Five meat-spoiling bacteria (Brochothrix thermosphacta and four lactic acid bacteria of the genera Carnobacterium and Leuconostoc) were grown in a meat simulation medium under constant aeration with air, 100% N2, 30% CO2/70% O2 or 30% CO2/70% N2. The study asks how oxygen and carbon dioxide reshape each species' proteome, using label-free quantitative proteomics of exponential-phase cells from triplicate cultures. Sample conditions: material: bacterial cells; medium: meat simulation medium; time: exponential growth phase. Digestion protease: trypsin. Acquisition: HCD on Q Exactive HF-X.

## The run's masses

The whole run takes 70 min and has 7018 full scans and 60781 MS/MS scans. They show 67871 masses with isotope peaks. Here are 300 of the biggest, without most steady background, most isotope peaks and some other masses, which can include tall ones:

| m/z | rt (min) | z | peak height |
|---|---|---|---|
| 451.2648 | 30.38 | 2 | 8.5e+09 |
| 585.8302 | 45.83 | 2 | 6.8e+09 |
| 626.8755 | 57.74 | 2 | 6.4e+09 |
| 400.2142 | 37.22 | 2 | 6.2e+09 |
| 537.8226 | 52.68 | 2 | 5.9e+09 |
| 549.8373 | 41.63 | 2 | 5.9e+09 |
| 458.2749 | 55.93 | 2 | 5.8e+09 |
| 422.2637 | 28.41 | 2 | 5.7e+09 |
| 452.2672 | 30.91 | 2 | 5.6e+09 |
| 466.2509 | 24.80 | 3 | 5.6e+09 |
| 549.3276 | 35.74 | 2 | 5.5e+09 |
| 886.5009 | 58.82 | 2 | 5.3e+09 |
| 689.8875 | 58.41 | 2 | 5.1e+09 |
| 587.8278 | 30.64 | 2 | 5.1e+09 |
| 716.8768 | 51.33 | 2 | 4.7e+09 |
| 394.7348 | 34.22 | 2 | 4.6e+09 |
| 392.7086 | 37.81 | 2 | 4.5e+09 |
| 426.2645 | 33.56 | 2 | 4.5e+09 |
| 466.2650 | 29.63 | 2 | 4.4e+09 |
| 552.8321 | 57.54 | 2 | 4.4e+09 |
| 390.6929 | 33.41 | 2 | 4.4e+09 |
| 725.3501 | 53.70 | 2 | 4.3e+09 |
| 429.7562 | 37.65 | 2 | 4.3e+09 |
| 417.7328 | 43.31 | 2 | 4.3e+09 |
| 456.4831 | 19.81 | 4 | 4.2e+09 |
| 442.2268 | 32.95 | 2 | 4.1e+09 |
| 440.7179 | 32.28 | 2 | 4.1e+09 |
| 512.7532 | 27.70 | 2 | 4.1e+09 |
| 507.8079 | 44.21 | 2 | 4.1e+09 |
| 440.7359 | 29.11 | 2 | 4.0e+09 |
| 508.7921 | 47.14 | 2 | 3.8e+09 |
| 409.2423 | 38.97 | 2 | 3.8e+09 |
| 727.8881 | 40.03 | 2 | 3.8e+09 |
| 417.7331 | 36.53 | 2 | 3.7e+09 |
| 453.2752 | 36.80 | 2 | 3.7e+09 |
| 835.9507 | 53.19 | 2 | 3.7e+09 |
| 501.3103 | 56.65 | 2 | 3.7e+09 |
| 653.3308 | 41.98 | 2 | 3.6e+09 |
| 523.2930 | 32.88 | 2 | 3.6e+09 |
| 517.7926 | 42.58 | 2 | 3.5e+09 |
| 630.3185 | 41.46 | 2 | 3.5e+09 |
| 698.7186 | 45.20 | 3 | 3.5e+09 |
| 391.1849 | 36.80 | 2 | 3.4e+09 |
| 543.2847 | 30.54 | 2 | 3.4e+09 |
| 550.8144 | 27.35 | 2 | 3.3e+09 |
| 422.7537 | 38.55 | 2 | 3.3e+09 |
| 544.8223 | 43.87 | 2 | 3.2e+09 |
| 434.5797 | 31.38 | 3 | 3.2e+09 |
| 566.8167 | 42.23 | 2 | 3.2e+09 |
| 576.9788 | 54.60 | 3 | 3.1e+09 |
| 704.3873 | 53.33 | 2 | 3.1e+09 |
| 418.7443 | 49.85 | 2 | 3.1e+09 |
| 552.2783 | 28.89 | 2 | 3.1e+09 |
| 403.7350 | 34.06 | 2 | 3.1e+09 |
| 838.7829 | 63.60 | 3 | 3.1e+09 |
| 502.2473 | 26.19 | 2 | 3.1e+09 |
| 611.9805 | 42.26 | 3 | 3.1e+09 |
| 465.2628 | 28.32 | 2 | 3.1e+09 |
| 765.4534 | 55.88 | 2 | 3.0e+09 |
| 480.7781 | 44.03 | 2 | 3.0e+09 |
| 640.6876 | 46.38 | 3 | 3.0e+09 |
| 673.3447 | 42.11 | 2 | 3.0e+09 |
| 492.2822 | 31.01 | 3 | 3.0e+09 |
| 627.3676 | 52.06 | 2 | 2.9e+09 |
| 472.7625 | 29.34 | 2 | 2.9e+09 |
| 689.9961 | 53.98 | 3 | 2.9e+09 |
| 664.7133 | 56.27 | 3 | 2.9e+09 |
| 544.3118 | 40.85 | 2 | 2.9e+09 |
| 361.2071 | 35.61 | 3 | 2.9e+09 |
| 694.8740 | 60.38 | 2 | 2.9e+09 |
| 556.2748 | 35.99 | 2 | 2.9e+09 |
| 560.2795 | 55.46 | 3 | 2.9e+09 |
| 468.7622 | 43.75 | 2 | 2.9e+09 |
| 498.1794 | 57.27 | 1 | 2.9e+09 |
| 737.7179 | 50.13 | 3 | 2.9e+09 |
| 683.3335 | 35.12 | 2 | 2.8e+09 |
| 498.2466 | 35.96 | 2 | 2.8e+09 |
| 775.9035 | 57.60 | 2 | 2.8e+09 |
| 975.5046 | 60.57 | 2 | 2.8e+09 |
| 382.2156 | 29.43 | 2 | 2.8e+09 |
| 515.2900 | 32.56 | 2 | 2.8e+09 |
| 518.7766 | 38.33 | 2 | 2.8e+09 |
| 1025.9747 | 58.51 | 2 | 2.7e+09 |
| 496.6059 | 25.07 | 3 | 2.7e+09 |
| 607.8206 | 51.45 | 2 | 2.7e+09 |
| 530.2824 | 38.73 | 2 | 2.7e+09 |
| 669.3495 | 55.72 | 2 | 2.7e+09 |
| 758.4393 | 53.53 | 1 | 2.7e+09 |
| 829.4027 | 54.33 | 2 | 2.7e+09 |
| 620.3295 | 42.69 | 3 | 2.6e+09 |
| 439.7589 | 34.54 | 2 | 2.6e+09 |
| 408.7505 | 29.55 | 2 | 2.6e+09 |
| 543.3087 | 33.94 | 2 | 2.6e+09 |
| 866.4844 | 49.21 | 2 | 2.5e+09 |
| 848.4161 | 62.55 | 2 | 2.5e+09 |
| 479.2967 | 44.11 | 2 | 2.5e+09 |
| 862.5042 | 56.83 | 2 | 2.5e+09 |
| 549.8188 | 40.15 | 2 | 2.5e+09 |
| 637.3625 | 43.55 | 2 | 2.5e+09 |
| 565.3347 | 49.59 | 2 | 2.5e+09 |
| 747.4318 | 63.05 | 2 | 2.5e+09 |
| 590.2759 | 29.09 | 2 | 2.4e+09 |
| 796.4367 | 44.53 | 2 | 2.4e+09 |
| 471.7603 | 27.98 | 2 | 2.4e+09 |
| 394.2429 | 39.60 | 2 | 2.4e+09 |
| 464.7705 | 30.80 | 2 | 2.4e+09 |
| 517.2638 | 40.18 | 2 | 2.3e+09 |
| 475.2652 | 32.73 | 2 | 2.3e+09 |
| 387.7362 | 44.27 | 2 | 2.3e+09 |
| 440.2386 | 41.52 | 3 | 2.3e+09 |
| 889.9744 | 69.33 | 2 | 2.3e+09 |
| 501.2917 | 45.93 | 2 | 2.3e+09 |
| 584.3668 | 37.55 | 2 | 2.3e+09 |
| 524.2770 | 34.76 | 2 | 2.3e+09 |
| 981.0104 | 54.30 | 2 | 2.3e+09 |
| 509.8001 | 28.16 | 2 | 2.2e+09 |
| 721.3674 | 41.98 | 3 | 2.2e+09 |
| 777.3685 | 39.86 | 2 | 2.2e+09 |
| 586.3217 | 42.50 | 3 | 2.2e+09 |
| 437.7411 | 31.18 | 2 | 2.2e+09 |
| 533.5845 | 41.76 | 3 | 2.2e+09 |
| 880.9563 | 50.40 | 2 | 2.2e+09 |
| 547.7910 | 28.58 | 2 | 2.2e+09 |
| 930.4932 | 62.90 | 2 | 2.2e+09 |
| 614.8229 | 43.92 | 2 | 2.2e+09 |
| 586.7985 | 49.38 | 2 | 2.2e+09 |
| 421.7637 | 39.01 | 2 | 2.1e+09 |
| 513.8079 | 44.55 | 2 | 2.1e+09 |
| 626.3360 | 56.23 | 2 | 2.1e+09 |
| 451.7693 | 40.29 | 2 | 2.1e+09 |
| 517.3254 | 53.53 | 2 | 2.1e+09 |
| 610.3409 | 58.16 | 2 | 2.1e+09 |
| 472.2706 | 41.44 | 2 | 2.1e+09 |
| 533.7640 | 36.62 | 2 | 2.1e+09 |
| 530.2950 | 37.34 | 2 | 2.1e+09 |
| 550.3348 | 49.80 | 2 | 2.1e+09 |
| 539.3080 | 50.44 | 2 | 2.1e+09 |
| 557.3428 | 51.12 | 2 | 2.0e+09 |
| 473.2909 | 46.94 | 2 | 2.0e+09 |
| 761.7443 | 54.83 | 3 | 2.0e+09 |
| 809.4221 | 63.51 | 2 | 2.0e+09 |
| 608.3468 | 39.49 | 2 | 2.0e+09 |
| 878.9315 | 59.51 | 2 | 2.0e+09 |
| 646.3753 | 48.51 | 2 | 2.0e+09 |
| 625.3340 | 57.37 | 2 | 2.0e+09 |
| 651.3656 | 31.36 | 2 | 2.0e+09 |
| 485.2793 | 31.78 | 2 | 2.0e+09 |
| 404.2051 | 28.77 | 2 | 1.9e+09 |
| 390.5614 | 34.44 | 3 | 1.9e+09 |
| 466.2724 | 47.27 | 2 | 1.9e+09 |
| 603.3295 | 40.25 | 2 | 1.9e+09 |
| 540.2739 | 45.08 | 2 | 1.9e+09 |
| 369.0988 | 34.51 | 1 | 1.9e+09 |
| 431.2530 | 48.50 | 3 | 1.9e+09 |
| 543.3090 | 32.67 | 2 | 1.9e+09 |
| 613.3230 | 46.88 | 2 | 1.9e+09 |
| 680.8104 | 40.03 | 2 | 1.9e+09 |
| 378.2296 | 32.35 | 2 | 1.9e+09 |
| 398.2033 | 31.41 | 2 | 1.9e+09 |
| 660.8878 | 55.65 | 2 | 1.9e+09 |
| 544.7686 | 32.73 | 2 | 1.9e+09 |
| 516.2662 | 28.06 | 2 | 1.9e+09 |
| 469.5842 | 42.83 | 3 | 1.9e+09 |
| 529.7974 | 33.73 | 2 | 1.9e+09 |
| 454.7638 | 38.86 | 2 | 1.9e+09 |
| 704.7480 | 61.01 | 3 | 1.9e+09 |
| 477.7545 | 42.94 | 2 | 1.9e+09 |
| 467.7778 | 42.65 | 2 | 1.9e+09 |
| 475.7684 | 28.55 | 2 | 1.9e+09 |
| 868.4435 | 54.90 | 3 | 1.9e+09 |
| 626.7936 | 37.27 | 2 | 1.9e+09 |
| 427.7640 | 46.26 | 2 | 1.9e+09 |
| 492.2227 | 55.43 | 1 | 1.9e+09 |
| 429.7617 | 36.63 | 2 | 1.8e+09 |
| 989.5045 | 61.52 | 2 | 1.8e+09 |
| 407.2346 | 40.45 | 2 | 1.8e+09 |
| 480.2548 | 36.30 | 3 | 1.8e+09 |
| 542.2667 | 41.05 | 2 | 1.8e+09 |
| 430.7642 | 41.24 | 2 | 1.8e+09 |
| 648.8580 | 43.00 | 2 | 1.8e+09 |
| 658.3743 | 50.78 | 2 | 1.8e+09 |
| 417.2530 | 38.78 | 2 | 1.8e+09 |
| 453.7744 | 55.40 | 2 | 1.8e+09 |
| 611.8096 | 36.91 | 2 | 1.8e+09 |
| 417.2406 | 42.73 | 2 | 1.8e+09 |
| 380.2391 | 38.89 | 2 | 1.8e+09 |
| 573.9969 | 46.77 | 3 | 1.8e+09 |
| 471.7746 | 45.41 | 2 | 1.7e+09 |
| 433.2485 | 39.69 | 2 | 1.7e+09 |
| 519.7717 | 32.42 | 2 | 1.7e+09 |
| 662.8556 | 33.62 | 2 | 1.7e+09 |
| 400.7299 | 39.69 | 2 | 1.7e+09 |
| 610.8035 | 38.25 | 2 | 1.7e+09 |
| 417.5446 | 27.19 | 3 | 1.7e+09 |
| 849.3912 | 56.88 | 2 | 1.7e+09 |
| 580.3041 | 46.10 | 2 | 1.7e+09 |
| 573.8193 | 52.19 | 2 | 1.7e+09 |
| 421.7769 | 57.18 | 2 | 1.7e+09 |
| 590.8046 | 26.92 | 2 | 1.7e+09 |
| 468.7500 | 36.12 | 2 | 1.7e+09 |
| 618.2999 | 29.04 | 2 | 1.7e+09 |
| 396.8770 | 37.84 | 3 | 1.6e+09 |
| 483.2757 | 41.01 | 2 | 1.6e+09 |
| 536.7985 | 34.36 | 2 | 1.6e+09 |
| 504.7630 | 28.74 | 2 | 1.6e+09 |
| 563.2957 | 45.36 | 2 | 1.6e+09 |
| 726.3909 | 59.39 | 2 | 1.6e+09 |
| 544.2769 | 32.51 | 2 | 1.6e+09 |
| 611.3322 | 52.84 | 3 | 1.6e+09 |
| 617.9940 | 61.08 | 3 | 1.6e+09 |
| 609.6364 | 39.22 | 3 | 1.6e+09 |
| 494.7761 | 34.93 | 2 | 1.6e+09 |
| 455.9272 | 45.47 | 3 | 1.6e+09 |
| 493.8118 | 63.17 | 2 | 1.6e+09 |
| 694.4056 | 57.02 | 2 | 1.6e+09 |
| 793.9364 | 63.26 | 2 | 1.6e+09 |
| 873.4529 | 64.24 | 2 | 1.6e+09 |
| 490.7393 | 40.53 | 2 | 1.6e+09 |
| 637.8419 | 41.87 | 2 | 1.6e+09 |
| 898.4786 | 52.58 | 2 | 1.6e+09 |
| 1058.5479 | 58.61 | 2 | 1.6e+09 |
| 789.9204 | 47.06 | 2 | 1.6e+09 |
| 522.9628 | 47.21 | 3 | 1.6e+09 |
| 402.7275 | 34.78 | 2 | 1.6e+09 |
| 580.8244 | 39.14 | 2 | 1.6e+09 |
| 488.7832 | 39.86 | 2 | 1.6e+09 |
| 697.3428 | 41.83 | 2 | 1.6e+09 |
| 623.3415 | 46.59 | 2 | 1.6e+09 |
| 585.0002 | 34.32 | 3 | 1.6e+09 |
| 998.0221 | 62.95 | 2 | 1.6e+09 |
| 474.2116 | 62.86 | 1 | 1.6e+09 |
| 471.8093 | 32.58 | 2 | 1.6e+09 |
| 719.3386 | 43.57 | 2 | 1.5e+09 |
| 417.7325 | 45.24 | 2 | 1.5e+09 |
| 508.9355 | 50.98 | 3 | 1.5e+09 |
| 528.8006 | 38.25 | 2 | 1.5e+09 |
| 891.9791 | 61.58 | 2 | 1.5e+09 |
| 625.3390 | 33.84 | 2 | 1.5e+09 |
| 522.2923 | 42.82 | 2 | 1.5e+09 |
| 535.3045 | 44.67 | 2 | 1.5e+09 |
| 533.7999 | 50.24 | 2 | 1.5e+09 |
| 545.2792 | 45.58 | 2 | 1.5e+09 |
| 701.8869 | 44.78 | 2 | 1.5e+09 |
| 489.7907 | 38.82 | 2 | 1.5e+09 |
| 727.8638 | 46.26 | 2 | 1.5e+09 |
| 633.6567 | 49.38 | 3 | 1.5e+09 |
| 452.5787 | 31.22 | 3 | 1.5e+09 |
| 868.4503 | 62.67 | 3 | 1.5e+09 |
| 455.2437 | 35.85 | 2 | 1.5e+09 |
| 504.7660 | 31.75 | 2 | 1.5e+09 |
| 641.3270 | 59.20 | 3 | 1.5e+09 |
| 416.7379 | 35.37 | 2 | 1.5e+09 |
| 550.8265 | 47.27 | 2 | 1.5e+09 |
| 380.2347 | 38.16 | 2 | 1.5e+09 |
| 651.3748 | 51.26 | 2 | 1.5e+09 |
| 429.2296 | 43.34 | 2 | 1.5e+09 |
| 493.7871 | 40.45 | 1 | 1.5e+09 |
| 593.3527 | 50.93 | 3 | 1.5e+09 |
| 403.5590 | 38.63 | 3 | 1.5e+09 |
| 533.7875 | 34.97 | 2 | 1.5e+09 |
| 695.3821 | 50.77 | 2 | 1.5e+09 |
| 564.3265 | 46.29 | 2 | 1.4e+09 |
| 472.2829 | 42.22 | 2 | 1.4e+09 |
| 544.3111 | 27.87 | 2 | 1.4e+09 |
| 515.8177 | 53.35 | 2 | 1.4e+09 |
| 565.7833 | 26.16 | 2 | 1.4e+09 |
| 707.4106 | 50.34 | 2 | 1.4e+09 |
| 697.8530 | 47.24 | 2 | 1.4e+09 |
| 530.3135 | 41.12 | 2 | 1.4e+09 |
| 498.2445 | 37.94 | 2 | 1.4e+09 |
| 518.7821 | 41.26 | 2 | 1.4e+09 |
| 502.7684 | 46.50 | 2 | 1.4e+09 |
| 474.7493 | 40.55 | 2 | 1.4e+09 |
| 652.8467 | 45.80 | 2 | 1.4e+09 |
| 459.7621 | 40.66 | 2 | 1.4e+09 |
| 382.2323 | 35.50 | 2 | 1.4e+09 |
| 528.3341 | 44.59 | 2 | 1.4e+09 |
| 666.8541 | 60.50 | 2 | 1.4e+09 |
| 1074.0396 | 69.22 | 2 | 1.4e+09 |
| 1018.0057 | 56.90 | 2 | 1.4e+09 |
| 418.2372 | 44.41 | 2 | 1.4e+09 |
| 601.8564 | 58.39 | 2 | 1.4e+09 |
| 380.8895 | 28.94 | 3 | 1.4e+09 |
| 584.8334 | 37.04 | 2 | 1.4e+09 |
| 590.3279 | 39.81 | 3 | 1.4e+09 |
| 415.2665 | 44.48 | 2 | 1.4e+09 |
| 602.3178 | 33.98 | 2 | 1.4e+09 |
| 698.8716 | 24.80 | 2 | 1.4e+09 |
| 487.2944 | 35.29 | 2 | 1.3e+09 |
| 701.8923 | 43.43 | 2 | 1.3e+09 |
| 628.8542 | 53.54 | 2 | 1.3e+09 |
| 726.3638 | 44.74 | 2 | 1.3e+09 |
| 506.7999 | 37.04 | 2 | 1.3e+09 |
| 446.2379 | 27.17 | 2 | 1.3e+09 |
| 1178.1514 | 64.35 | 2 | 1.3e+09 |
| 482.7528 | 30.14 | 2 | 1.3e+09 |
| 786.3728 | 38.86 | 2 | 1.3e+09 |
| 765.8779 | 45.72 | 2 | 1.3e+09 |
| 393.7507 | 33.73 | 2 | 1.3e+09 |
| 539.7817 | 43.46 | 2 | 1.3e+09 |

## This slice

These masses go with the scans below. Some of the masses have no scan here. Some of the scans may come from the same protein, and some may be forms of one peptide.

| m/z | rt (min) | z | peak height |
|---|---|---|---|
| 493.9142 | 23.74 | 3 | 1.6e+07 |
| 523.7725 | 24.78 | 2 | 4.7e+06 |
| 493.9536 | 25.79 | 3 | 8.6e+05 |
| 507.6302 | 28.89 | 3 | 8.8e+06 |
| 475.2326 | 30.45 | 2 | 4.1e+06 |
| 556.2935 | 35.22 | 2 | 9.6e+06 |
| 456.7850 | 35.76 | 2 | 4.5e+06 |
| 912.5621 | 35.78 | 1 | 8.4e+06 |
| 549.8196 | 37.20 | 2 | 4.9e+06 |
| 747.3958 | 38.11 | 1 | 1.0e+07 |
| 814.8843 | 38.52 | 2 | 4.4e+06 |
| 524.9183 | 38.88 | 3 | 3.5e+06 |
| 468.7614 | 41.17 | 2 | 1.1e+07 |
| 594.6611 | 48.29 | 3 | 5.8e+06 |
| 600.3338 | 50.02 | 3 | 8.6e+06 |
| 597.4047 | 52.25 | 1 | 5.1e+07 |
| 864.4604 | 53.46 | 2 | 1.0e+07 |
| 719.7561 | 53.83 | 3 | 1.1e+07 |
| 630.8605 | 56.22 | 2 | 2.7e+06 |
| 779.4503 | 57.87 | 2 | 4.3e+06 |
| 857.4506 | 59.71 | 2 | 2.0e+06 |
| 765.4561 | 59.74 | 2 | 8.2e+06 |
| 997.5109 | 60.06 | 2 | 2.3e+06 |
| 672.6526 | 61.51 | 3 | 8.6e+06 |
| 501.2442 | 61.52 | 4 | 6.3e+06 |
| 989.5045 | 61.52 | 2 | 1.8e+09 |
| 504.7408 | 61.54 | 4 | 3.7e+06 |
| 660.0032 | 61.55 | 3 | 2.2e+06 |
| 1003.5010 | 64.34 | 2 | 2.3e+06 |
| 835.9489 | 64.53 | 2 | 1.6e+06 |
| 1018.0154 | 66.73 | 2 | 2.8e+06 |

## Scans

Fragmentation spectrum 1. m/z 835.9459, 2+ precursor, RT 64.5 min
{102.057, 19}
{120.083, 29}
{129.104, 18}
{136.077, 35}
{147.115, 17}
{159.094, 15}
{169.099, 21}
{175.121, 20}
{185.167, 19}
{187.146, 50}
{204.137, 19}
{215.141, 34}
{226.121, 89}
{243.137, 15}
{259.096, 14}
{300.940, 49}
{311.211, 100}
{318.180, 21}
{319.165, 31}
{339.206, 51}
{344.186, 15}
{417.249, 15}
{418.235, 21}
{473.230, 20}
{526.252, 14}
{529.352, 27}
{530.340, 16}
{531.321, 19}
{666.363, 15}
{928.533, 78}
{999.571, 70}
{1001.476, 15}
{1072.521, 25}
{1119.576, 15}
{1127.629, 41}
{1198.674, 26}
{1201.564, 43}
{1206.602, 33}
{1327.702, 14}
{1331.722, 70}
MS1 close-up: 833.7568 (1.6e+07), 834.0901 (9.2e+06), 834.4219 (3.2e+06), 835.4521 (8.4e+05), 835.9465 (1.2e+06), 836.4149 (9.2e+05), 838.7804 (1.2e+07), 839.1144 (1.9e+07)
Fragment assignments:
immonium E 102.057
y1 175.121
a2 187.146
b2 215.141
b3 344.186
b4 473.230
b5-18 526.252
y5 529.352
y9 928.533
y10 999.571
y11 1127.629
y12 1198.674
y13 1327.702
Assignment: TLEEAQAGDNIGALLR
Reliability: 0.90
Protein: Elongation factor Tu (tuf, A0AB35FZS1)

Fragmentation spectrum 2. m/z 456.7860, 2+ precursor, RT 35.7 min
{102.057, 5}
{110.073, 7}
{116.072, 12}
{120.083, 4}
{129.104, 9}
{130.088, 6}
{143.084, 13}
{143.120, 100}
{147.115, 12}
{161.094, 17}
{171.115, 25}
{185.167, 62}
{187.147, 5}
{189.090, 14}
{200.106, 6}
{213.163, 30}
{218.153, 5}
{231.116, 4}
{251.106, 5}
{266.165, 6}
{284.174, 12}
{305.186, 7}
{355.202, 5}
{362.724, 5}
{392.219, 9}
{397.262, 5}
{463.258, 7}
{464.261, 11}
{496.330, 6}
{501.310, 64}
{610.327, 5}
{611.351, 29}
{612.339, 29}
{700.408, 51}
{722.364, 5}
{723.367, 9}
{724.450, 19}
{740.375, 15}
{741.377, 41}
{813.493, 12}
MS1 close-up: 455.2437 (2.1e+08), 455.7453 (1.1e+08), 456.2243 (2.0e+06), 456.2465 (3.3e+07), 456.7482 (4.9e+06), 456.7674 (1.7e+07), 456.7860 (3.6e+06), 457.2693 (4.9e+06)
Fragment assignments:
y1-18 129.104
y1-17 130.088
y1 147.115
a2 185.167
internal-AQ 200.106
b2 213.163
internal-PGSI 355.202
y5 501.310
y6-17 612.339
y7 700.408
y8 813.493
Assignment: VLAQPGSIK
Reliability: 0.99
Protein: Elongation factor Tu (tuf, A0AB35FZS1)

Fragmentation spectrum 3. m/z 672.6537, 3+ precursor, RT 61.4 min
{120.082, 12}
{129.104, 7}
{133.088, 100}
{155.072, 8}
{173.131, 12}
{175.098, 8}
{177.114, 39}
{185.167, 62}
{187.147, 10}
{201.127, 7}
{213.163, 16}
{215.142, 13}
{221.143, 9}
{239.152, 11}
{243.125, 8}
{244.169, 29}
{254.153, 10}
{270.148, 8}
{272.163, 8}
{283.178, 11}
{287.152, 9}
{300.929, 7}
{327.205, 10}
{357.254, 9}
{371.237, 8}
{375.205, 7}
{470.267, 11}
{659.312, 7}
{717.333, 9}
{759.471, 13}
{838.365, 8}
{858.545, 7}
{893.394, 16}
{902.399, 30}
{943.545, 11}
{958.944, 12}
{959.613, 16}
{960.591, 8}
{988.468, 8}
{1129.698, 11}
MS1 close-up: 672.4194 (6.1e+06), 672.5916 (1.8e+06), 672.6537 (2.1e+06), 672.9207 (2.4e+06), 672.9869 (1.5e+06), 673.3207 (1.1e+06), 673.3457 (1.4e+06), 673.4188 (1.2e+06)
Fragment assignments:
y1-18 129.104
a2 185.167
b2 213.163
y2 244.169
y4 470.267
y15-18^2+ 893.394
y15^2+ 902.399
y16^2+ 958.944
Assignment: VIEELMDTVDSYIPEPK, carrying a calcium ion in place of two protons (+37.947 Da) at an undetermined site
Reliability: 0.40
Protein: Elongation factor Tu (tuf, A0AB35FZS1), if the peptide is right

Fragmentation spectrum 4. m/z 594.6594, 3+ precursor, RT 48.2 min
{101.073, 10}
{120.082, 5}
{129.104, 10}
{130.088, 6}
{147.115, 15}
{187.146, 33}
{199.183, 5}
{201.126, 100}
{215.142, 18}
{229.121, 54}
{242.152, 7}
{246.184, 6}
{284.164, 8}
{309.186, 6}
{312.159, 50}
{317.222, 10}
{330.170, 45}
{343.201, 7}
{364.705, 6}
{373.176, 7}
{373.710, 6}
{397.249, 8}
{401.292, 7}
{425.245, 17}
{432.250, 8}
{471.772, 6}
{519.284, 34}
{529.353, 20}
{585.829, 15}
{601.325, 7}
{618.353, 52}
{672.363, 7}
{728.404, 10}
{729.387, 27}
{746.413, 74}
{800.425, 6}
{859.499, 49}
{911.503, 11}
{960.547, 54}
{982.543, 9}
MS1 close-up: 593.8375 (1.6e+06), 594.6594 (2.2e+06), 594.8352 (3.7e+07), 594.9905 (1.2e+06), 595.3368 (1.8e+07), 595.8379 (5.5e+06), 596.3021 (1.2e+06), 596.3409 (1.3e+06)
Fragment assignments:
immonium Q 101.073
y3 401.292
y5 529.353
b5 601.325
b6 672.363
b7 800.425
y9 911.503
y10 982.543
Assignment: KTLEEAQAGDN(-nh3)IGALLR
Reliability: 0.35
Protein: Elongation factor Tu (tuf, A0AB35FZS1), if the peptide is right

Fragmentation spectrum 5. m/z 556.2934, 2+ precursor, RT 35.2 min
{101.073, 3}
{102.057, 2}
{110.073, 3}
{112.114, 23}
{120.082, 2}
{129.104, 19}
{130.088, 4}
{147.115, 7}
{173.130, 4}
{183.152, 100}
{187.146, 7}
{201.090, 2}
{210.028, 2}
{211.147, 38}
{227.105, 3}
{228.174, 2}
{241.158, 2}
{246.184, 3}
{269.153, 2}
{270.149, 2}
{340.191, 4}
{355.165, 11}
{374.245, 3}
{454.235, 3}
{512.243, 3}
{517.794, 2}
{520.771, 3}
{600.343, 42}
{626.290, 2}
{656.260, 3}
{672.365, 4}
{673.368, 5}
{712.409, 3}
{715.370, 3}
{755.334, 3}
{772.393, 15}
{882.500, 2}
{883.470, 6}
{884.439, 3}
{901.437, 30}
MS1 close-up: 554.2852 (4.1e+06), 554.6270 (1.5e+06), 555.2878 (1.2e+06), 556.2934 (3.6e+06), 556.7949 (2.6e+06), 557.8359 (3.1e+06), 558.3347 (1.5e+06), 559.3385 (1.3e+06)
Fragment assignments:
immonium Q 101.073
immonium E 102.057
y1-18 129.104
y1-17 130.088
y1 147.115
a2 183.152
b2 211.147
internal-PE 227.105
y2-18 228.174
y2 246.184
b3 340.191
internal-PEQ 355.165
y3 374.245
internal-PEQV 454.235
b5 512.243
y5 600.343
y6 715.370
y7 772.393
y8 901.437
Assignment: (+26)-ALEGDPEQVK
Reliability: 0.80
Protein: Elongation factor Tu (tuf, A0AB35FZS1), if the peptide is right

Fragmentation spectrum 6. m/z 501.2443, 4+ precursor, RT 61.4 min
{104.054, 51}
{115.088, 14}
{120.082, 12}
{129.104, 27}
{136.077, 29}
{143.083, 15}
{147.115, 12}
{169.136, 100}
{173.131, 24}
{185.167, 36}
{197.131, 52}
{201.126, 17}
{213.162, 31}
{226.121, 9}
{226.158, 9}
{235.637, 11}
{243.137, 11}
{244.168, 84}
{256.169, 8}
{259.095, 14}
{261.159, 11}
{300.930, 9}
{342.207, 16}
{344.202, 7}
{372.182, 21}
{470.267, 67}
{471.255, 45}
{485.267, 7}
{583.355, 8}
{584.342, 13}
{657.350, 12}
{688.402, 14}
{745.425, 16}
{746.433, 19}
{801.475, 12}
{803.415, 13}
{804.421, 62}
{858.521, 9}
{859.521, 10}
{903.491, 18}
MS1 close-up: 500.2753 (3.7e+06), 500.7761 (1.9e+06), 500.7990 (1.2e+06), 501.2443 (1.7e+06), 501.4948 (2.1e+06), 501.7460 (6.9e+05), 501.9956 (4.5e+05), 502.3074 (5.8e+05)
Fragment assignments: none made
Assignment: not identified

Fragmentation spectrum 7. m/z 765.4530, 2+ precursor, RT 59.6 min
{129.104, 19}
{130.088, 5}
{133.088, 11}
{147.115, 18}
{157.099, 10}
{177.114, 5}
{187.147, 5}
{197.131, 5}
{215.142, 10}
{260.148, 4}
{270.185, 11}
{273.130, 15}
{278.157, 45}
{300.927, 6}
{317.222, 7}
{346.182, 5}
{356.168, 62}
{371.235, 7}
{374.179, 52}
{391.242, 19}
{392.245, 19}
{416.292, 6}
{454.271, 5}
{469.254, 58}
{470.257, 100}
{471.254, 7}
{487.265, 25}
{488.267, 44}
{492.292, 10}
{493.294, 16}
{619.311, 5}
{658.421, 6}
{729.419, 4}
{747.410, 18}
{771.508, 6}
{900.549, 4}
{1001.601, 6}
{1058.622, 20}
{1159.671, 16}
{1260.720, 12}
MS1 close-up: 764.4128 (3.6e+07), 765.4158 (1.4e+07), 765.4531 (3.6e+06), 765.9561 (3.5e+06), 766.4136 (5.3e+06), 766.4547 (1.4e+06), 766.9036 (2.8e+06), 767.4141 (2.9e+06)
Fragment assignments:
a2 129.104
y1-17 130.088
y1 147.115
b2 157.099
b3 270.185
y3 317.222
b4 371.235
y4 416.292
b5-18 454.271
y6 658.421
y7 771.508
y8 900.549
y9 1001.601
y10 1058.622
y11 1159.671
y12 1260.720
Assignment: GVLTTGTEIEIVGLK
Reliability: 0.99
Protein: Elongation factor Tu (tuf, A0AB35FZS1)

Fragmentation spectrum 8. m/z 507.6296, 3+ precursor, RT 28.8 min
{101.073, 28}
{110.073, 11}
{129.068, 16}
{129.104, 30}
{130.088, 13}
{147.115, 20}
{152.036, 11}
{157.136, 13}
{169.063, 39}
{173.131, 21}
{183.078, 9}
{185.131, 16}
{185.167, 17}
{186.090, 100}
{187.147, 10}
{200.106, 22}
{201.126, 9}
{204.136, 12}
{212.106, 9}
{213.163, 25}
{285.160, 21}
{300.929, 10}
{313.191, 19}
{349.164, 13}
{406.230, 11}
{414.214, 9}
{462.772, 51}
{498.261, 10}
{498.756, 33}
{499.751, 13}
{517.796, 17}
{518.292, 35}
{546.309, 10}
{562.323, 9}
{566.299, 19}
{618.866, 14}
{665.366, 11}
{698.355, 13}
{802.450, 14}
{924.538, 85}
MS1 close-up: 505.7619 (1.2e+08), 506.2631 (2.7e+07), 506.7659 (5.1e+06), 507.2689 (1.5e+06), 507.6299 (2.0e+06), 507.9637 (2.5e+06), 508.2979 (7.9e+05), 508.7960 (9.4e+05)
Fragment assignments:
immonium Q 101.073
immonium H 110.073
y1-18 129.104
y1-17 130.088
y1 147.115
internal-LA-28 157.136
b2-17 169.063
internal-SI-28 173.131
internal-LA 185.131
internal-VL-28 185.167
b2 186.090
internal-AQ 200.106
internal-SI 201.126
internal-VL 213.163
b3 285.160
internal-LAQ 313.191
y8^2+ 462.772
y9-18^2+ 517.796
y9-17^2+ 518.292
y10^2+ 562.323
y11^2+ 618.866
y8 924.538
Assignment: GQVLAQPGSIKTH(cam)K
Reliability: 0.30
Not ruled out: GQVLAQPGSIK(cam)THK [0.10]
The site of the modification is ambiguous.
Protein: Elongation factor Tu (tuf, A0AB35FZS1), if the peptide is right

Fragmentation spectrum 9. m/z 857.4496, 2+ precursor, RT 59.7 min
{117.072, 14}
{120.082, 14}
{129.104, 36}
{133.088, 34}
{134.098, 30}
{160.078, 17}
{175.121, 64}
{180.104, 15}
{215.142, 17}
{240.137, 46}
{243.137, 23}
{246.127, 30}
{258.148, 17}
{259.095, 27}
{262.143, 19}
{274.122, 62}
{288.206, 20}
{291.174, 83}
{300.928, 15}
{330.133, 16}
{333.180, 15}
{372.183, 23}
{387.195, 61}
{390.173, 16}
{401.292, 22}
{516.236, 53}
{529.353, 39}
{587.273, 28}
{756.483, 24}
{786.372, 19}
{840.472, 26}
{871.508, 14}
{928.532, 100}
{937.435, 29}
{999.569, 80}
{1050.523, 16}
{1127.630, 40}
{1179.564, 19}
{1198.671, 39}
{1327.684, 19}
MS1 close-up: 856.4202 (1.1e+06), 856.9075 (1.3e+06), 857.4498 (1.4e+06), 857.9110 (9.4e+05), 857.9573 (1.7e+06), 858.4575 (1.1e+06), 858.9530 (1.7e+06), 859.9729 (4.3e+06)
Relative to scan 1, the neutral mass is about 43.01 Da heavier. Recurring here: scan 1's y1, y5, y9, y10, y11 and y12. Shifted by that mass: that scan's b2 to 258.148, b3 to 387.195, b4 to 516.236.
Fragment assignments:
y1 175.121
internal-LE-28 215.142
b2-18 240.137
internal-LE 243.137
b2 258.148
internal-EE 259.095
y2 288.206
internal-EEA 330.133
internal-LEE 372.183
b3 387.195
y3 401.292
b4 516.236
y5 529.353
b5 587.273
y7 756.483
b7 786.372
y8 871.508
y9 928.532
y10 999.569
y11 1127.630
y12 1198.671
Assignment: (carb)-TLEEAQAGDNIGALLR
Reliability: 0.90
Protein: Elongation factor Tu (tuf, A0AB35FZS1)

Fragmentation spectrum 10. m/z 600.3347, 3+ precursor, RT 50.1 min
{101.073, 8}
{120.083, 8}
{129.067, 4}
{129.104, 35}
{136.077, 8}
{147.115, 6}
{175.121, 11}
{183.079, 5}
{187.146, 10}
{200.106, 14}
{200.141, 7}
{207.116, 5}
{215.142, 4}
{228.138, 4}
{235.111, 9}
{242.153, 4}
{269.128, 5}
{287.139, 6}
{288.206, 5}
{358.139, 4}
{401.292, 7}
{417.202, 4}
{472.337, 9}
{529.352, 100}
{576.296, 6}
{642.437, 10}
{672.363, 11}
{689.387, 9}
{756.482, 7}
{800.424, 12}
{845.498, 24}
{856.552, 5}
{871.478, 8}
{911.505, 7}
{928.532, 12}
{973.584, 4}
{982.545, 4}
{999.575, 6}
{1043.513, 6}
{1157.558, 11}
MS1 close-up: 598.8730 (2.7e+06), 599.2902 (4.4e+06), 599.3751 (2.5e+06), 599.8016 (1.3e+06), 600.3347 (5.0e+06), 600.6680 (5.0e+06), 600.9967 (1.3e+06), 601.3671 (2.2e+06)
Relative to scan 1, this peptide measures about 128.11 Da heavier. Shared peaks include scan 1's y1, y5, y9 and y10.
Fragment assignments:
immonium Q 101.073
internal-AG 129.067
y1 175.121
internal-TL-28 187.146
internal-AQ 200.106
internal-NI-28 200.141
internal-TL 215.142
internal-NI 228.138
internal-IGA 242.153
y2 288.206
internal-AGDN 358.139
y3 401.292
y5 529.352
y6 642.437
b6 672.363
y7 756.482
b7 800.424
y9-17 911.505
y9 928.532
y10-17 982.545
y10 999.575
b10 1043.513
b11 1157.558
Assignment: KTLEEAQAGDNIGALLR
Reliability: 0.99
Protein: Elongation factor Tu (tuf, A0AB35FZS1)

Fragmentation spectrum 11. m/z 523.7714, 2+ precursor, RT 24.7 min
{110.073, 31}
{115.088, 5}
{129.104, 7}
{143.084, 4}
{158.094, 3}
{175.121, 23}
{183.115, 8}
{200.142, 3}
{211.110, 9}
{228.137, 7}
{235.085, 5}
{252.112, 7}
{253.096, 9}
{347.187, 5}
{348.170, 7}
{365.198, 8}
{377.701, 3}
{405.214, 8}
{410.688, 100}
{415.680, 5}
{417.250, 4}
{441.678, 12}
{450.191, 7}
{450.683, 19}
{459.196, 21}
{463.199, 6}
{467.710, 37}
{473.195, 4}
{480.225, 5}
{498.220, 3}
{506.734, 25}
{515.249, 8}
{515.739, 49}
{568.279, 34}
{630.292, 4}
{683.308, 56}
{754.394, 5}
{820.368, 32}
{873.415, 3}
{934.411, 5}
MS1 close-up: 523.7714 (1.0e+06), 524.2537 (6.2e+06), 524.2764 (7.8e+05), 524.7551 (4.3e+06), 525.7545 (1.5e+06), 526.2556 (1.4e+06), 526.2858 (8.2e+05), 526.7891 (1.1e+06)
Fragment assignments:
a2 129.104
y1-17 158.094
y1 175.121
y3 417.250
b5 515.249
b6 630.292
y7-17 873.415
Assignment: GVDRSDIER
Reliability: 0.90
Protein: Elongation factor Tu (tuf, A0AB35FZS1)

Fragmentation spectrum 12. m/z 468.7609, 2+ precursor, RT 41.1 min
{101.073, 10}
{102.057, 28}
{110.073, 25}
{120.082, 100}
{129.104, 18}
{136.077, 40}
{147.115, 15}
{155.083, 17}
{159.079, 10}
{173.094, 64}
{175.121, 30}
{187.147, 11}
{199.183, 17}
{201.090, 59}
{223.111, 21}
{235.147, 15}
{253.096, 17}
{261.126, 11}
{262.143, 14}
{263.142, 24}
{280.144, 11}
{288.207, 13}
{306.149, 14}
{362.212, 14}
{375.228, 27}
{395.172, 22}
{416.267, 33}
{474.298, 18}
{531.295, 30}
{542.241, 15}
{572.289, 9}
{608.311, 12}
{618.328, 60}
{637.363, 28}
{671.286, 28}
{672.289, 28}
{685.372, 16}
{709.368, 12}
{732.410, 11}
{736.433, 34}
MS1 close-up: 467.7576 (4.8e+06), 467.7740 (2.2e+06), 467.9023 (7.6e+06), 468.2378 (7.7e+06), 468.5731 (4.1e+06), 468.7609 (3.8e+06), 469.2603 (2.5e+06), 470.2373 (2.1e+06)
Fragment assignments:
immonium E 102.057
y1-18 129.104
immonium Y 136.077
y1 147.115
a2 173.094
b2 201.090
y2 262.143
internal-VYV 362.212
y3 375.228
y4 474.298
y5 637.363
y6 736.433
Assignment: AEVYVLS(fo)K
Reliability: 0.90
Protein: Elongation factor Tu (tuf, A0AB35FZS1)

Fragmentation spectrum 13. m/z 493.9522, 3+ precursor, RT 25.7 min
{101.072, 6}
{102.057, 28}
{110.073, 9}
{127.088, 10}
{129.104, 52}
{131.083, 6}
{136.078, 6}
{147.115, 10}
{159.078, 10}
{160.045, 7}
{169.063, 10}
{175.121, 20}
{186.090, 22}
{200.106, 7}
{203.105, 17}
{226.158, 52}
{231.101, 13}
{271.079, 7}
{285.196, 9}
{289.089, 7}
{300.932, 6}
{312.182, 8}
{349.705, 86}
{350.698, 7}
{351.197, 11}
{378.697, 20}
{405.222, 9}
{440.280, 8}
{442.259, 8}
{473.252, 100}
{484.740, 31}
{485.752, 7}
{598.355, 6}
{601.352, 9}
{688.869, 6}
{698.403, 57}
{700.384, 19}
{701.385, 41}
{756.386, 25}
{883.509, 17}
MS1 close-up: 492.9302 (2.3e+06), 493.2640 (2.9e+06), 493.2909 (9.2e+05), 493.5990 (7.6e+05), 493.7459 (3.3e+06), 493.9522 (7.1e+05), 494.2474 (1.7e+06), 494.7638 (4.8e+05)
Fragment assignments:
immonium Q 101.072
immonium H 110.073
y1-18 129.104
y1 147.115
b2-17 169.063
b2 186.090
y8^2+ 442.259
y11^2+ 598.355
y8 883.509
Assignment: GQVLAQP(ox)GSIKTHK
Reliability: 0.35
Protein: Elongation factor Tu (tuf, A0AB35FZS1), if the peptide is right

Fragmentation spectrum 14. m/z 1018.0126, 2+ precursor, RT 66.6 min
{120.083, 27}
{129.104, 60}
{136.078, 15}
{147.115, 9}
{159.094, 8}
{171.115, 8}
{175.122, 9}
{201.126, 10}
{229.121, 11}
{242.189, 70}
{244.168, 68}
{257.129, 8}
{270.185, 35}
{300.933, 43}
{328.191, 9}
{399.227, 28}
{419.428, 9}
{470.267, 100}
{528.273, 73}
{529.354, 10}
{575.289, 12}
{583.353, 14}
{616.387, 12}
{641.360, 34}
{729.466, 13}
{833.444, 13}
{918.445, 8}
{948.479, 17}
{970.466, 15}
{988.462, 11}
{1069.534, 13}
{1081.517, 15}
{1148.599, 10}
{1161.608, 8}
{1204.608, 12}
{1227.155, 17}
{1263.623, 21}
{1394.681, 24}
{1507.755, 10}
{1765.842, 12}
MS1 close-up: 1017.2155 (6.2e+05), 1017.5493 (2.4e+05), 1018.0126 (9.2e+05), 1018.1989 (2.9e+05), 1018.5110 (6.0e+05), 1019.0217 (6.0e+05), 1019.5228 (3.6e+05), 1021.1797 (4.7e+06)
Fragment assignments:
a1 129.104
immonium Y 136.078
y1 147.115
internal-TV 201.126
a2 242.189
y2 244.168
b2 270.185
b3 399.227
y4 470.267
b4 528.273
y5 583.353
b5 641.360
y7 833.444
y8 948.479
b8-18 970.466
b9-18 1069.534
y10 1148.599
y11 1263.623
y13 1507.755
y15 1765.842
Assignment: (cam)-VIEELMDTVDSYIPEPK
Reliability: 0.65
Protein: Elongation factor Tu (tuf, A0AB35FZS1), if the peptide is right

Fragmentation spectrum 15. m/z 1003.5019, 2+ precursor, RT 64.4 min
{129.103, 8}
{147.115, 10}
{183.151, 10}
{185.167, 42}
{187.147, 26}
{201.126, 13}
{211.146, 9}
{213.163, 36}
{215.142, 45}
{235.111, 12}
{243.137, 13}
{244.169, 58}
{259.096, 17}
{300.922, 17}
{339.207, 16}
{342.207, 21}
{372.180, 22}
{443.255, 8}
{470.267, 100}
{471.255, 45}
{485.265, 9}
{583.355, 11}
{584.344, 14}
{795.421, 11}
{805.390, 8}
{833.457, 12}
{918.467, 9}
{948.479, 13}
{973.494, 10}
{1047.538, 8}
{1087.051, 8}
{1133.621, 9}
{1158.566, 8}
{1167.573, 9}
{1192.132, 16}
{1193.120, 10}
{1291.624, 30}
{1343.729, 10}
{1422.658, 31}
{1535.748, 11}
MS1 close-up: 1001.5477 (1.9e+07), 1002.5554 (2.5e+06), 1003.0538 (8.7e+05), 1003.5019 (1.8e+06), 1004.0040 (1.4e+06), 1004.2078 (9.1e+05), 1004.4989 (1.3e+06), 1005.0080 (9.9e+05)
Fragment assignments:
y1-18 129.103
y1 147.115
internal-IP-28 183.151
a2 185.167
internal-IP 211.146
b2 213.163
internal-IE-28 215.142
internal-IE 243.137
y2 244.169
internal-EE 259.096
b3 342.207
internal-IEE 372.180
a4 443.255
y4 470.267
b4 471.255
internal-IEEL 485.265
y5 583.355
y7 833.457
y8 948.479
y11 1291.624
y12 1422.658
y13 1535.748
Assignment: VIEELMDT(fo)VDSYIPEPK
Reliability: 0.90
Protein: Elongation factor Tu (tuf, A0AB35FZS1)

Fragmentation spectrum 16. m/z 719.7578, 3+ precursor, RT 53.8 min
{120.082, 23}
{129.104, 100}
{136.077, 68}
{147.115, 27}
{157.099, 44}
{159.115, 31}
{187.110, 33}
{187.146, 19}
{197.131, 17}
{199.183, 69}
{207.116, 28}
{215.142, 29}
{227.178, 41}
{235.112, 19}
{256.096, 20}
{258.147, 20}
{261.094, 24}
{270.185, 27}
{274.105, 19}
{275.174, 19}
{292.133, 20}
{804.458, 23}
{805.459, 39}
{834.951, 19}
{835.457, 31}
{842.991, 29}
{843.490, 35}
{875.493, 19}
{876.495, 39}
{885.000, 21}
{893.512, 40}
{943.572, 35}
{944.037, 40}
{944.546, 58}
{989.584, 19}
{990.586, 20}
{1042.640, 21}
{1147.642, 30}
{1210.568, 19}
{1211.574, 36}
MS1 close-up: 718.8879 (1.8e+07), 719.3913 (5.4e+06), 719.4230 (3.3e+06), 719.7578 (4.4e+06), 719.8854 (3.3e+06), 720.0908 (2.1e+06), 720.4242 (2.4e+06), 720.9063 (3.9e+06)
Fragment assignments:
a2 129.104
y1 147.115
b2 157.099
y2-17 258.147
b3 270.185
y2 275.174
y15^2+ 842.991
y15^2+ isotope 843.490
b17-17^2+ 876.495
b17^2+ 885.000
y16^2+ 893.512
y8 943.572
y17^2+ 944.037
y17^2+ isotope 944.546
y9 1042.640
Assignment: GVLTTGTEIEIVGLKEQIQK picked at isotope +1
Reliability: 0.90
Protein: Elongation factor Tu (tuf, A0AB35FZS1)

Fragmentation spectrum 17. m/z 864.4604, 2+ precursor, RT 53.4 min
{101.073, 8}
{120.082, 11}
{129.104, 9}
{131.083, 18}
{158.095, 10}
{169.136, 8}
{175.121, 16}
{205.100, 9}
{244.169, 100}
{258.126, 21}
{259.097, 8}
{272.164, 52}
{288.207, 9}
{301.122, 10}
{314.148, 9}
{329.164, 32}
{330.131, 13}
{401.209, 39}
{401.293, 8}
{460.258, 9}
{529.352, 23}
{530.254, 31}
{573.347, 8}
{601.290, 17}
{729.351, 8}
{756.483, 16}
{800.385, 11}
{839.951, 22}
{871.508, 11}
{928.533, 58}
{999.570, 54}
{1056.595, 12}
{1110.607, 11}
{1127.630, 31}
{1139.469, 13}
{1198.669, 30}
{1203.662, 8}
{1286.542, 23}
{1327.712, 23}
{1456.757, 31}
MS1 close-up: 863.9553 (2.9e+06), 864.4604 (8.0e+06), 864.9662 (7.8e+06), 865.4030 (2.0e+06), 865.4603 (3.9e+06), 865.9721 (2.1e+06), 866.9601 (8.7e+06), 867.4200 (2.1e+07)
Compared with scan 1, the neutral mass is about 57.03 Da heavier. Recurring here: scan 1's y1, y5, y9, y10, y11, y12 and y13. Shifted by that mass: scan 1's b2 to 272.164, b3 to 401.209, b4 to 530.254.
Fragment assignments:
immonium Q 101.073
a1 131.083
y1-17 158.095
y1 175.121
a2 244.169
internal-EE 259.097
b2 272.164
y2 288.207
internal-EEA 330.131
b3 401.209
y3 401.293
y5 529.352
b4 530.254
b5 601.290
b6 729.351
y7 756.483
b7 800.385
y8 871.508
y9 928.533
y10 999.570
y11-17 1110.607
y11 1127.630
y12 1198.669
y13 1327.712
y14 1456.757
Assignment: (cam)-TLEEAQAGDNIGALLR
Reliability: 0.65
Protein: Elongation factor Tu (tuf, A0AB35FZS1), if the peptide is right

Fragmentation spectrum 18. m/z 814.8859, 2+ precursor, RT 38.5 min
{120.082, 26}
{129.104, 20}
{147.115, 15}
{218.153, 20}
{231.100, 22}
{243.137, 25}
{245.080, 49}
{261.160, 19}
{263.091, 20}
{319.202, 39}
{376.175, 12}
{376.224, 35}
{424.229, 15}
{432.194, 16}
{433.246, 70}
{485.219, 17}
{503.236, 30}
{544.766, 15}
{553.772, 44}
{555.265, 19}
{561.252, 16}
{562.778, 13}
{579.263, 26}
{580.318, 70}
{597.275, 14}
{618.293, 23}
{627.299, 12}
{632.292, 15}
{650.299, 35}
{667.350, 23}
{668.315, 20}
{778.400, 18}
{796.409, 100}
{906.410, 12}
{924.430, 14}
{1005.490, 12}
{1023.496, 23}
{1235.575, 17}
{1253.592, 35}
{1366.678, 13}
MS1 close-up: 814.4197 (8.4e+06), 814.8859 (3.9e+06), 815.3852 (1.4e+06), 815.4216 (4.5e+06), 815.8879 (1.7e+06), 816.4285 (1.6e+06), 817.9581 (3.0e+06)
Fragment assignments:
y2-18 245.080
y2 263.091
y3 376.175
b12-18^2+ 553.772
b12^2+ 562.778
b13-18^2+ 618.293
b13^2+ 627.299
b10-18 906.410
b10 924.430
b11-18 1005.490
b11 1023.496
b13-18 1235.575
b13 1253.592
b14 1366.678
Assignment: EGGH(cam)TVGAGTVTEIED
Reliability: 0.25
Protein: Elongation factor Tu (tuf, A0AB35FZS1), if the peptide is right

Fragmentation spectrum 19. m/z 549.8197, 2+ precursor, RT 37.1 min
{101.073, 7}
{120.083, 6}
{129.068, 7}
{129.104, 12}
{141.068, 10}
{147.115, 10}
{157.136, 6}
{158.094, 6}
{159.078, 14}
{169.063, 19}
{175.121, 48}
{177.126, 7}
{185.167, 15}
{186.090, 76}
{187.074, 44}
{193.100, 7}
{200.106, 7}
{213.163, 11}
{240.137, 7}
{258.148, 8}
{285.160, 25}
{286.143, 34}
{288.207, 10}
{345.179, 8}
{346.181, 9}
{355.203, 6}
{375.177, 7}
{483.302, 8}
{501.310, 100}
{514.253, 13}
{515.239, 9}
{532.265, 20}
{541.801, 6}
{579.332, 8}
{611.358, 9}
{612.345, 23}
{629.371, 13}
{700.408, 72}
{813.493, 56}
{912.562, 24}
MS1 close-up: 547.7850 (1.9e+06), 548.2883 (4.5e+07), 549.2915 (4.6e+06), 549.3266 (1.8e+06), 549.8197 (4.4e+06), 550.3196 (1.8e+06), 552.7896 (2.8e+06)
Fragment assignments:
immonium Q 101.073
y1-18 129.104
y1 147.115
a2 158.094
b2-17 169.063
internal-VL-28 185.167
b2 186.090
internal-AQ 200.106
internal-VL 213.163
internal-GSI-18 240.137
internal-GSI 258.148
b3 285.160
internal-PGSI 355.203
y5-18 483.302
y5 501.310
b6-18 579.332
y6-18 611.358
y6-17 612.345
y6 629.371
y7 700.408
y8 813.493
y9 912.562
Assignment: GQVLAQPGSIK picked at isotope +1
Reliability: 0.65
Not ruled out: GQ(deam)VLAQPGSIK [0.25]
A deamidated peptide is hard to tell from a heavier isotope of the unmodified one.
Protein: Elongation factor Tu (tuf, A0AB35FZS1)

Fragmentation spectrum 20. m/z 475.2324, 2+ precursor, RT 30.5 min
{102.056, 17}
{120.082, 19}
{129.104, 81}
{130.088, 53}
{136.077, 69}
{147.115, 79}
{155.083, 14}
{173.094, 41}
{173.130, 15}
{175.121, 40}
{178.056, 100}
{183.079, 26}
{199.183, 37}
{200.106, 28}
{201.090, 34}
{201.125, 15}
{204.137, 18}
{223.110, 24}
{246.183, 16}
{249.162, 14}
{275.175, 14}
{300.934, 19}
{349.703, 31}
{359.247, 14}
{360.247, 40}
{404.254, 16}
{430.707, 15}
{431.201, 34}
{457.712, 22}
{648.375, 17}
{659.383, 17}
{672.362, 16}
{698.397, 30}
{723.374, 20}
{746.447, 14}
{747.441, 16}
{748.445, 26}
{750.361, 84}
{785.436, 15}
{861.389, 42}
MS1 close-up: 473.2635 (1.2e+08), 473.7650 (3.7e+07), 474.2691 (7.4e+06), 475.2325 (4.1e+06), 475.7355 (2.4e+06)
Fragment assignments: none made
Assignment: no confident match

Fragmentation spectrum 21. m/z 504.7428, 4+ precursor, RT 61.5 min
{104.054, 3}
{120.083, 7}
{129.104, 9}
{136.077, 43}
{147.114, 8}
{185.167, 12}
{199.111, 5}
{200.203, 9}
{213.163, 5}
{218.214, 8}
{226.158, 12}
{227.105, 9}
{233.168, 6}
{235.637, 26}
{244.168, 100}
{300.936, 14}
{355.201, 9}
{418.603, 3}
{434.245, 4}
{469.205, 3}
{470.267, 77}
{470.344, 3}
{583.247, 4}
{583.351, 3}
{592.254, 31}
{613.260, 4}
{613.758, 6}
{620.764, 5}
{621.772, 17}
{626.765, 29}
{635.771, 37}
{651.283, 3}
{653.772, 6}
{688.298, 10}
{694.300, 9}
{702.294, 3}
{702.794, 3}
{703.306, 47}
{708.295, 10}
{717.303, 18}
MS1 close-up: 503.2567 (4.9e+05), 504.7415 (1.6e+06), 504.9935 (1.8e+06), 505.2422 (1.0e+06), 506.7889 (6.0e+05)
Fragment assignments:
immonium M 104.054
y1-18 129.104
immonium Y 136.077
y1 147.114
a2 185.167
internal-PE-28 199.111
b2 213.163
y2-18 226.158
internal-PE 227.105
y4^2+ 235.637
y2 244.168
y3-18 355.201
y4 470.267
y5 583.351
y11^2+ 651.283
y12-17^2+ 708.295
Assignment: VIEELMDTVDSYIPEPK and a calcium ion in place of two protons (+37.947 Da), position not fixed by the fragments
Reliability: 0.40
Protein: Elongation factor Tu (tuf, A0AB35FZS1), if the peptide is right

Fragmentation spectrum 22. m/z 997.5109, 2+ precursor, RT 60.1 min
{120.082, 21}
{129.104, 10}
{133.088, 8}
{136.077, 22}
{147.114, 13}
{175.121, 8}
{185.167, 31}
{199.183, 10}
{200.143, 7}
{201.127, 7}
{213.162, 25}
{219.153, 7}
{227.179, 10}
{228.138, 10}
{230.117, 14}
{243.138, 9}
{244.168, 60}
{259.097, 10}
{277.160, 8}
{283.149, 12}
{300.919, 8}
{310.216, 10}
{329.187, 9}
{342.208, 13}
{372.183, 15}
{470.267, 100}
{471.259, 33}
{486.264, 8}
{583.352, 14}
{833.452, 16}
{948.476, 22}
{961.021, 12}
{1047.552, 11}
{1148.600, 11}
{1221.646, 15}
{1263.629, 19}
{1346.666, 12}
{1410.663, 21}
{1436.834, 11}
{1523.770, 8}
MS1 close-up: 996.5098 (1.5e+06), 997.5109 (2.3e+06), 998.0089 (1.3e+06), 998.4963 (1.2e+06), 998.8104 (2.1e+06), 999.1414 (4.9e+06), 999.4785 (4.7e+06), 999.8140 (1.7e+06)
Compared with scan 15, the neutral mass is about 11.98 Da lighter. Recurring here: that scan's b2, b3, y1, y2, y4, y5, y7 and y8. Shifted by that mass: scan 15's y12 to 1410.663.
Fragment assignments:
y1-18 129.104
immonium Y 136.077
y1 147.114
a2 185.167
internal-TV 201.127
b2 213.162
internal-IE 243.138
y2 244.168
internal-EE 259.097
internal-YI 277.160
b3 342.208
internal-IEE 372.183
y4 470.267
y5 583.352
y7 833.452
y8 948.476
y9 1047.552
y10 1148.600
y11 1263.629
y12-64 1346.666
y12 1410.663
Assignment: VIEELM(ox)DTVDSYIPEPK
Reliability: 0.90
Protein: Elongation factor Tu (tuf, A0AB35FZS1)

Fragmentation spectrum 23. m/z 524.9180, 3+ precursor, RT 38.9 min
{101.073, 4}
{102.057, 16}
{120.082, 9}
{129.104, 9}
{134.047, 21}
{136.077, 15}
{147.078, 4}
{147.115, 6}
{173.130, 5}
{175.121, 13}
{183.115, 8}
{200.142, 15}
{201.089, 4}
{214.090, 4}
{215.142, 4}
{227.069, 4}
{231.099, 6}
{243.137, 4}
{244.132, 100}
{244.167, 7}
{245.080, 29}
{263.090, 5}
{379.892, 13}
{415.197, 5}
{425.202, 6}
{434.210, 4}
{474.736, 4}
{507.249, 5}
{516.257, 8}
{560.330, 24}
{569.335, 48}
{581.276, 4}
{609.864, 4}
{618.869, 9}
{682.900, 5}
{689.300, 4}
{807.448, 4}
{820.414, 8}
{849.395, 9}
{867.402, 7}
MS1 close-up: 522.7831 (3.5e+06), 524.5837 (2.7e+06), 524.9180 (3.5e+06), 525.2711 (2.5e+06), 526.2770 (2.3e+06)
Fragment assignments:
a1 102.057
y1 134.047
y2-18 245.080
y2 263.090
b10-18^2+ 425.202
b11-18^2+ 474.736
b6 581.276
b10-18 849.395
b10 867.402
Assignment: EGGHTVGAGTVTEIED picked at isotope +1
Reliability: 0.75
Protein: Elongation factor Tu (tuf, A0AB35FZS1), if the peptide is right

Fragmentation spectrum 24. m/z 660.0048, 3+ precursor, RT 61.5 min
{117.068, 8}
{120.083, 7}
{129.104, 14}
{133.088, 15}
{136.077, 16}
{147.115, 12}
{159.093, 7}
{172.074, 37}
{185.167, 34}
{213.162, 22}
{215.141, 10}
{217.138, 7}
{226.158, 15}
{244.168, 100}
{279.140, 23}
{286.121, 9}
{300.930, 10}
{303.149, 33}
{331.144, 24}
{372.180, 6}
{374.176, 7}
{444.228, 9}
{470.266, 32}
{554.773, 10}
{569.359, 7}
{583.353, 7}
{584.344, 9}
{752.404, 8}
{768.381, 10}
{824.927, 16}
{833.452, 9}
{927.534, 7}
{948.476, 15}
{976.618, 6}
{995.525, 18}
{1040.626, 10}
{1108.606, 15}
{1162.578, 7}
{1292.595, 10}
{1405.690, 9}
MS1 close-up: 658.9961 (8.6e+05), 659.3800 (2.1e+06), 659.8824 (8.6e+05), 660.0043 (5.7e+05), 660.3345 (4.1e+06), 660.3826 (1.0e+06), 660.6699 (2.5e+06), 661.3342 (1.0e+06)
Relative to scan 22, this peptide measures about 16.01 Da lighter. Shared peaks include scan 22's b2, y1, y2, y4, y5, y7 and y8.
Fragment assignments:
y1-18 129.104
immonium Y 136.077
y1 147.115
a2 185.167
b2 213.162
y2-18 226.158
y2 244.168
internal-IEE 372.180
y4 470.266
y5 583.353
y7 833.452
y8 948.476
Assignment: VIEELMDTVDSYIPEPK
Reliability: 0.90
Protein: Elongation factor Tu (tuf, A0AB35FZS1)

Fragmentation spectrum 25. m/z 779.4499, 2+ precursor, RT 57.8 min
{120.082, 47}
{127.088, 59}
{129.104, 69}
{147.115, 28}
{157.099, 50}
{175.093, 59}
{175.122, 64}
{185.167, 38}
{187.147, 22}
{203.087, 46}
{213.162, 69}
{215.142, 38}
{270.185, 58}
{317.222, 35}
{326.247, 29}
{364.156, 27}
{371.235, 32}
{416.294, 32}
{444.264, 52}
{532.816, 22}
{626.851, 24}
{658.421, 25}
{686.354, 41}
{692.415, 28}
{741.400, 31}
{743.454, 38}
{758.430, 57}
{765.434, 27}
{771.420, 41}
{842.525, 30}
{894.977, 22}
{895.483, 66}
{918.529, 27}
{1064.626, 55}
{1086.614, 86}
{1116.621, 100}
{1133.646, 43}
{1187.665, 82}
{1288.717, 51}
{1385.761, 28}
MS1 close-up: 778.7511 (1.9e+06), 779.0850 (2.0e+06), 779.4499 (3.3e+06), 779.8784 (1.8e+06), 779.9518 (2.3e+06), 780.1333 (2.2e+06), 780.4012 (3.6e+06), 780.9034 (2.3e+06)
Compared with scan 7, this peptide measures about 27.99 Da heavier. Shared peaks include that scan's b2, b3, b4, y1, y3, y4 and y6. Shifted by that mass: that scan's y10 to 1086.614, y11 to 1187.665, y12 to 1288.717.
Fragment assignments:
a2 129.104
y1 147.115
b2 157.099
b3 270.185
y3 317.222
b4 371.235
y4 416.294
y6 658.421
y10 1086.614
y11 1187.665
y12 1288.717
Assignment: GVLTTGT(fo)EIEIVGLK
Reliability: 0.80
Protein: Elongation factor Tu (tuf, A0AB35FZS1), if the peptide is right

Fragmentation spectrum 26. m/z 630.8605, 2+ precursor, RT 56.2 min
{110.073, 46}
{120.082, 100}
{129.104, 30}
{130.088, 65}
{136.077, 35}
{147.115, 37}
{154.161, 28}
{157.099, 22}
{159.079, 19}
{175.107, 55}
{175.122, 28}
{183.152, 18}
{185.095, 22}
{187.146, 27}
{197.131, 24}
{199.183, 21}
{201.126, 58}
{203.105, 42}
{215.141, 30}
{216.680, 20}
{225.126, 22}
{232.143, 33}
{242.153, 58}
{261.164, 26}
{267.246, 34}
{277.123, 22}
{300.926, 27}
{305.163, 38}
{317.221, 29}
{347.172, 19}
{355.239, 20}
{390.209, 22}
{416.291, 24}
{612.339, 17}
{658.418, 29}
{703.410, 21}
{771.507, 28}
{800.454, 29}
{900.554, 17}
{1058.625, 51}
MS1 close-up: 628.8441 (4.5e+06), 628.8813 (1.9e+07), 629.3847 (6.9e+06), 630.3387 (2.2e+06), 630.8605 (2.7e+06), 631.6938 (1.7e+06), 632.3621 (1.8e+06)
Against scan 7, the neutral mass is about 269.18 Da lighter. The peaks in common include scan 7's y1, y3, y4, y6, y7, y8 and y10.
Fragment assignments:
y1-18 129.104
y1-17 130.088
y1 147.115
a2 175.107
b2-18 185.095
b2 203.105
y3 317.221
y4 416.291
y6 658.418
y7 771.507
y8 900.554
y10 1058.625
Assignment: TTGTEIEIVGLK
Reliability: 0.99
Protein: Elongation factor Tu (tuf, A0AB35FZS1)

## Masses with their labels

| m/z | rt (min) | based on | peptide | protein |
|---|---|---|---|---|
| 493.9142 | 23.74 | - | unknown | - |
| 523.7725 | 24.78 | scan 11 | GVDRSDIER | tuf |
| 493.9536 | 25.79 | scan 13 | GQVLAQP(ox)GSIKTHK (only a guess) | tuf, if the peptide is right |
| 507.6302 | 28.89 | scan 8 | GQVLAQPGSIKTH(cam)K (only a guess) | tuf, if the peptide is right |
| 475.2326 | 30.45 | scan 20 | unknown | - |
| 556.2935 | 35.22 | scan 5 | (+26)-ALEGDPEQVK (uncertain) | tuf, if the peptide is right |
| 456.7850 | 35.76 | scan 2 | VLAQPGSIK | tuf |
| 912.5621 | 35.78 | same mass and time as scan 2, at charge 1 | VLAQPGSIK | tuf |
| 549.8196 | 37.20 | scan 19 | GQVLAQPGSIK picked at isotope +1 (uncertain) | tuf |
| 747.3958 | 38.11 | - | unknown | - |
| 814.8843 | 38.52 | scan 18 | EGGH(cam)TVGAGTVTEIED (only a guess) | tuf, if the peptide is right |
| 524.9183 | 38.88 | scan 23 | EGGHTVGAGTVTEIED picked at isotope +1 (uncertain) | tuf, if the peptide is right |
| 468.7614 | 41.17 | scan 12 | AEVYVLS(fo)K | tuf |
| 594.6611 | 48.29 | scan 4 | KTLEEAQAGDN(-nh3)IGALLR (only a guess) | tuf, if the peptide is right |
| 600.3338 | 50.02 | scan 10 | KTLEEAQAGDNIGALLR | tuf |
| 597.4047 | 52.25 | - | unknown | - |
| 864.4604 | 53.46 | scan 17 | (cam)-TLEEAQAGDNIGALLR (uncertain) | tuf, if the peptide is right |
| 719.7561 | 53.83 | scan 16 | GVLTTGTEIEIVGLKEQIQK picked at isotope +1 | tuf |
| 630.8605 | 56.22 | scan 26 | TTGTEIEIVGLK | tuf |
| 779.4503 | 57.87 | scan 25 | GVLTTGT(fo)EIEIVGLK (uncertain) | tuf, if the peptide is right |
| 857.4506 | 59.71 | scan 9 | (carb)-TLEEAQAGDNIGALLR | tuf |
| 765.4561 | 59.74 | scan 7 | GVLTTGTEIEIVGLK | tuf |
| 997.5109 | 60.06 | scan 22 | VIEELM(ox)DTVDSYIPEPK | tuf |
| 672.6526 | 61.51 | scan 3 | VIEELMDTVDSYIPEPK, carrying a calcium ion in place of two protons (+37.947 Da) at an undetermined site (only a guess) | tuf, if the peptide is right |
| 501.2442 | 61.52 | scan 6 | unknown | - |
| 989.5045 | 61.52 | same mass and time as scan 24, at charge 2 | VIEELMDTVDSYIPEPK | tuf |
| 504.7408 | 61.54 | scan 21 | VIEELMDTVDSYIPEPK, carrying a calcium ion in place of two protons (+37.947 Da) at an undetermined site (only a guess) | tuf, if the peptide is right |
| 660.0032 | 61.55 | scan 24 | VIEELMDTVDSYIPEPK | tuf |
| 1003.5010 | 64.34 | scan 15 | VIEELMDT(fo)VDSYIPEPK | tuf |
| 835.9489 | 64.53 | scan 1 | TLEEAQAGDNIGALLR | tuf |
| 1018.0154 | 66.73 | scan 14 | (cam)-VIEELMDTVDSYIPEPK (uncertain) | tuf, if the peptide is right |

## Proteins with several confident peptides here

- Scans 1, 2, 7, 9, 10, 11, 12, 15, 16, 19, 22, 24 and 26: 10 peptides of Elongation factor Tu (tuf, A0AB35FZS1). These scans cover residues 188-204, 235-254, 265-301 and 308-315 of its 395 residues. Scans 3, 4, 5, 8, 13, 14, 17, 18, 21, 23 and 25 may belong here too.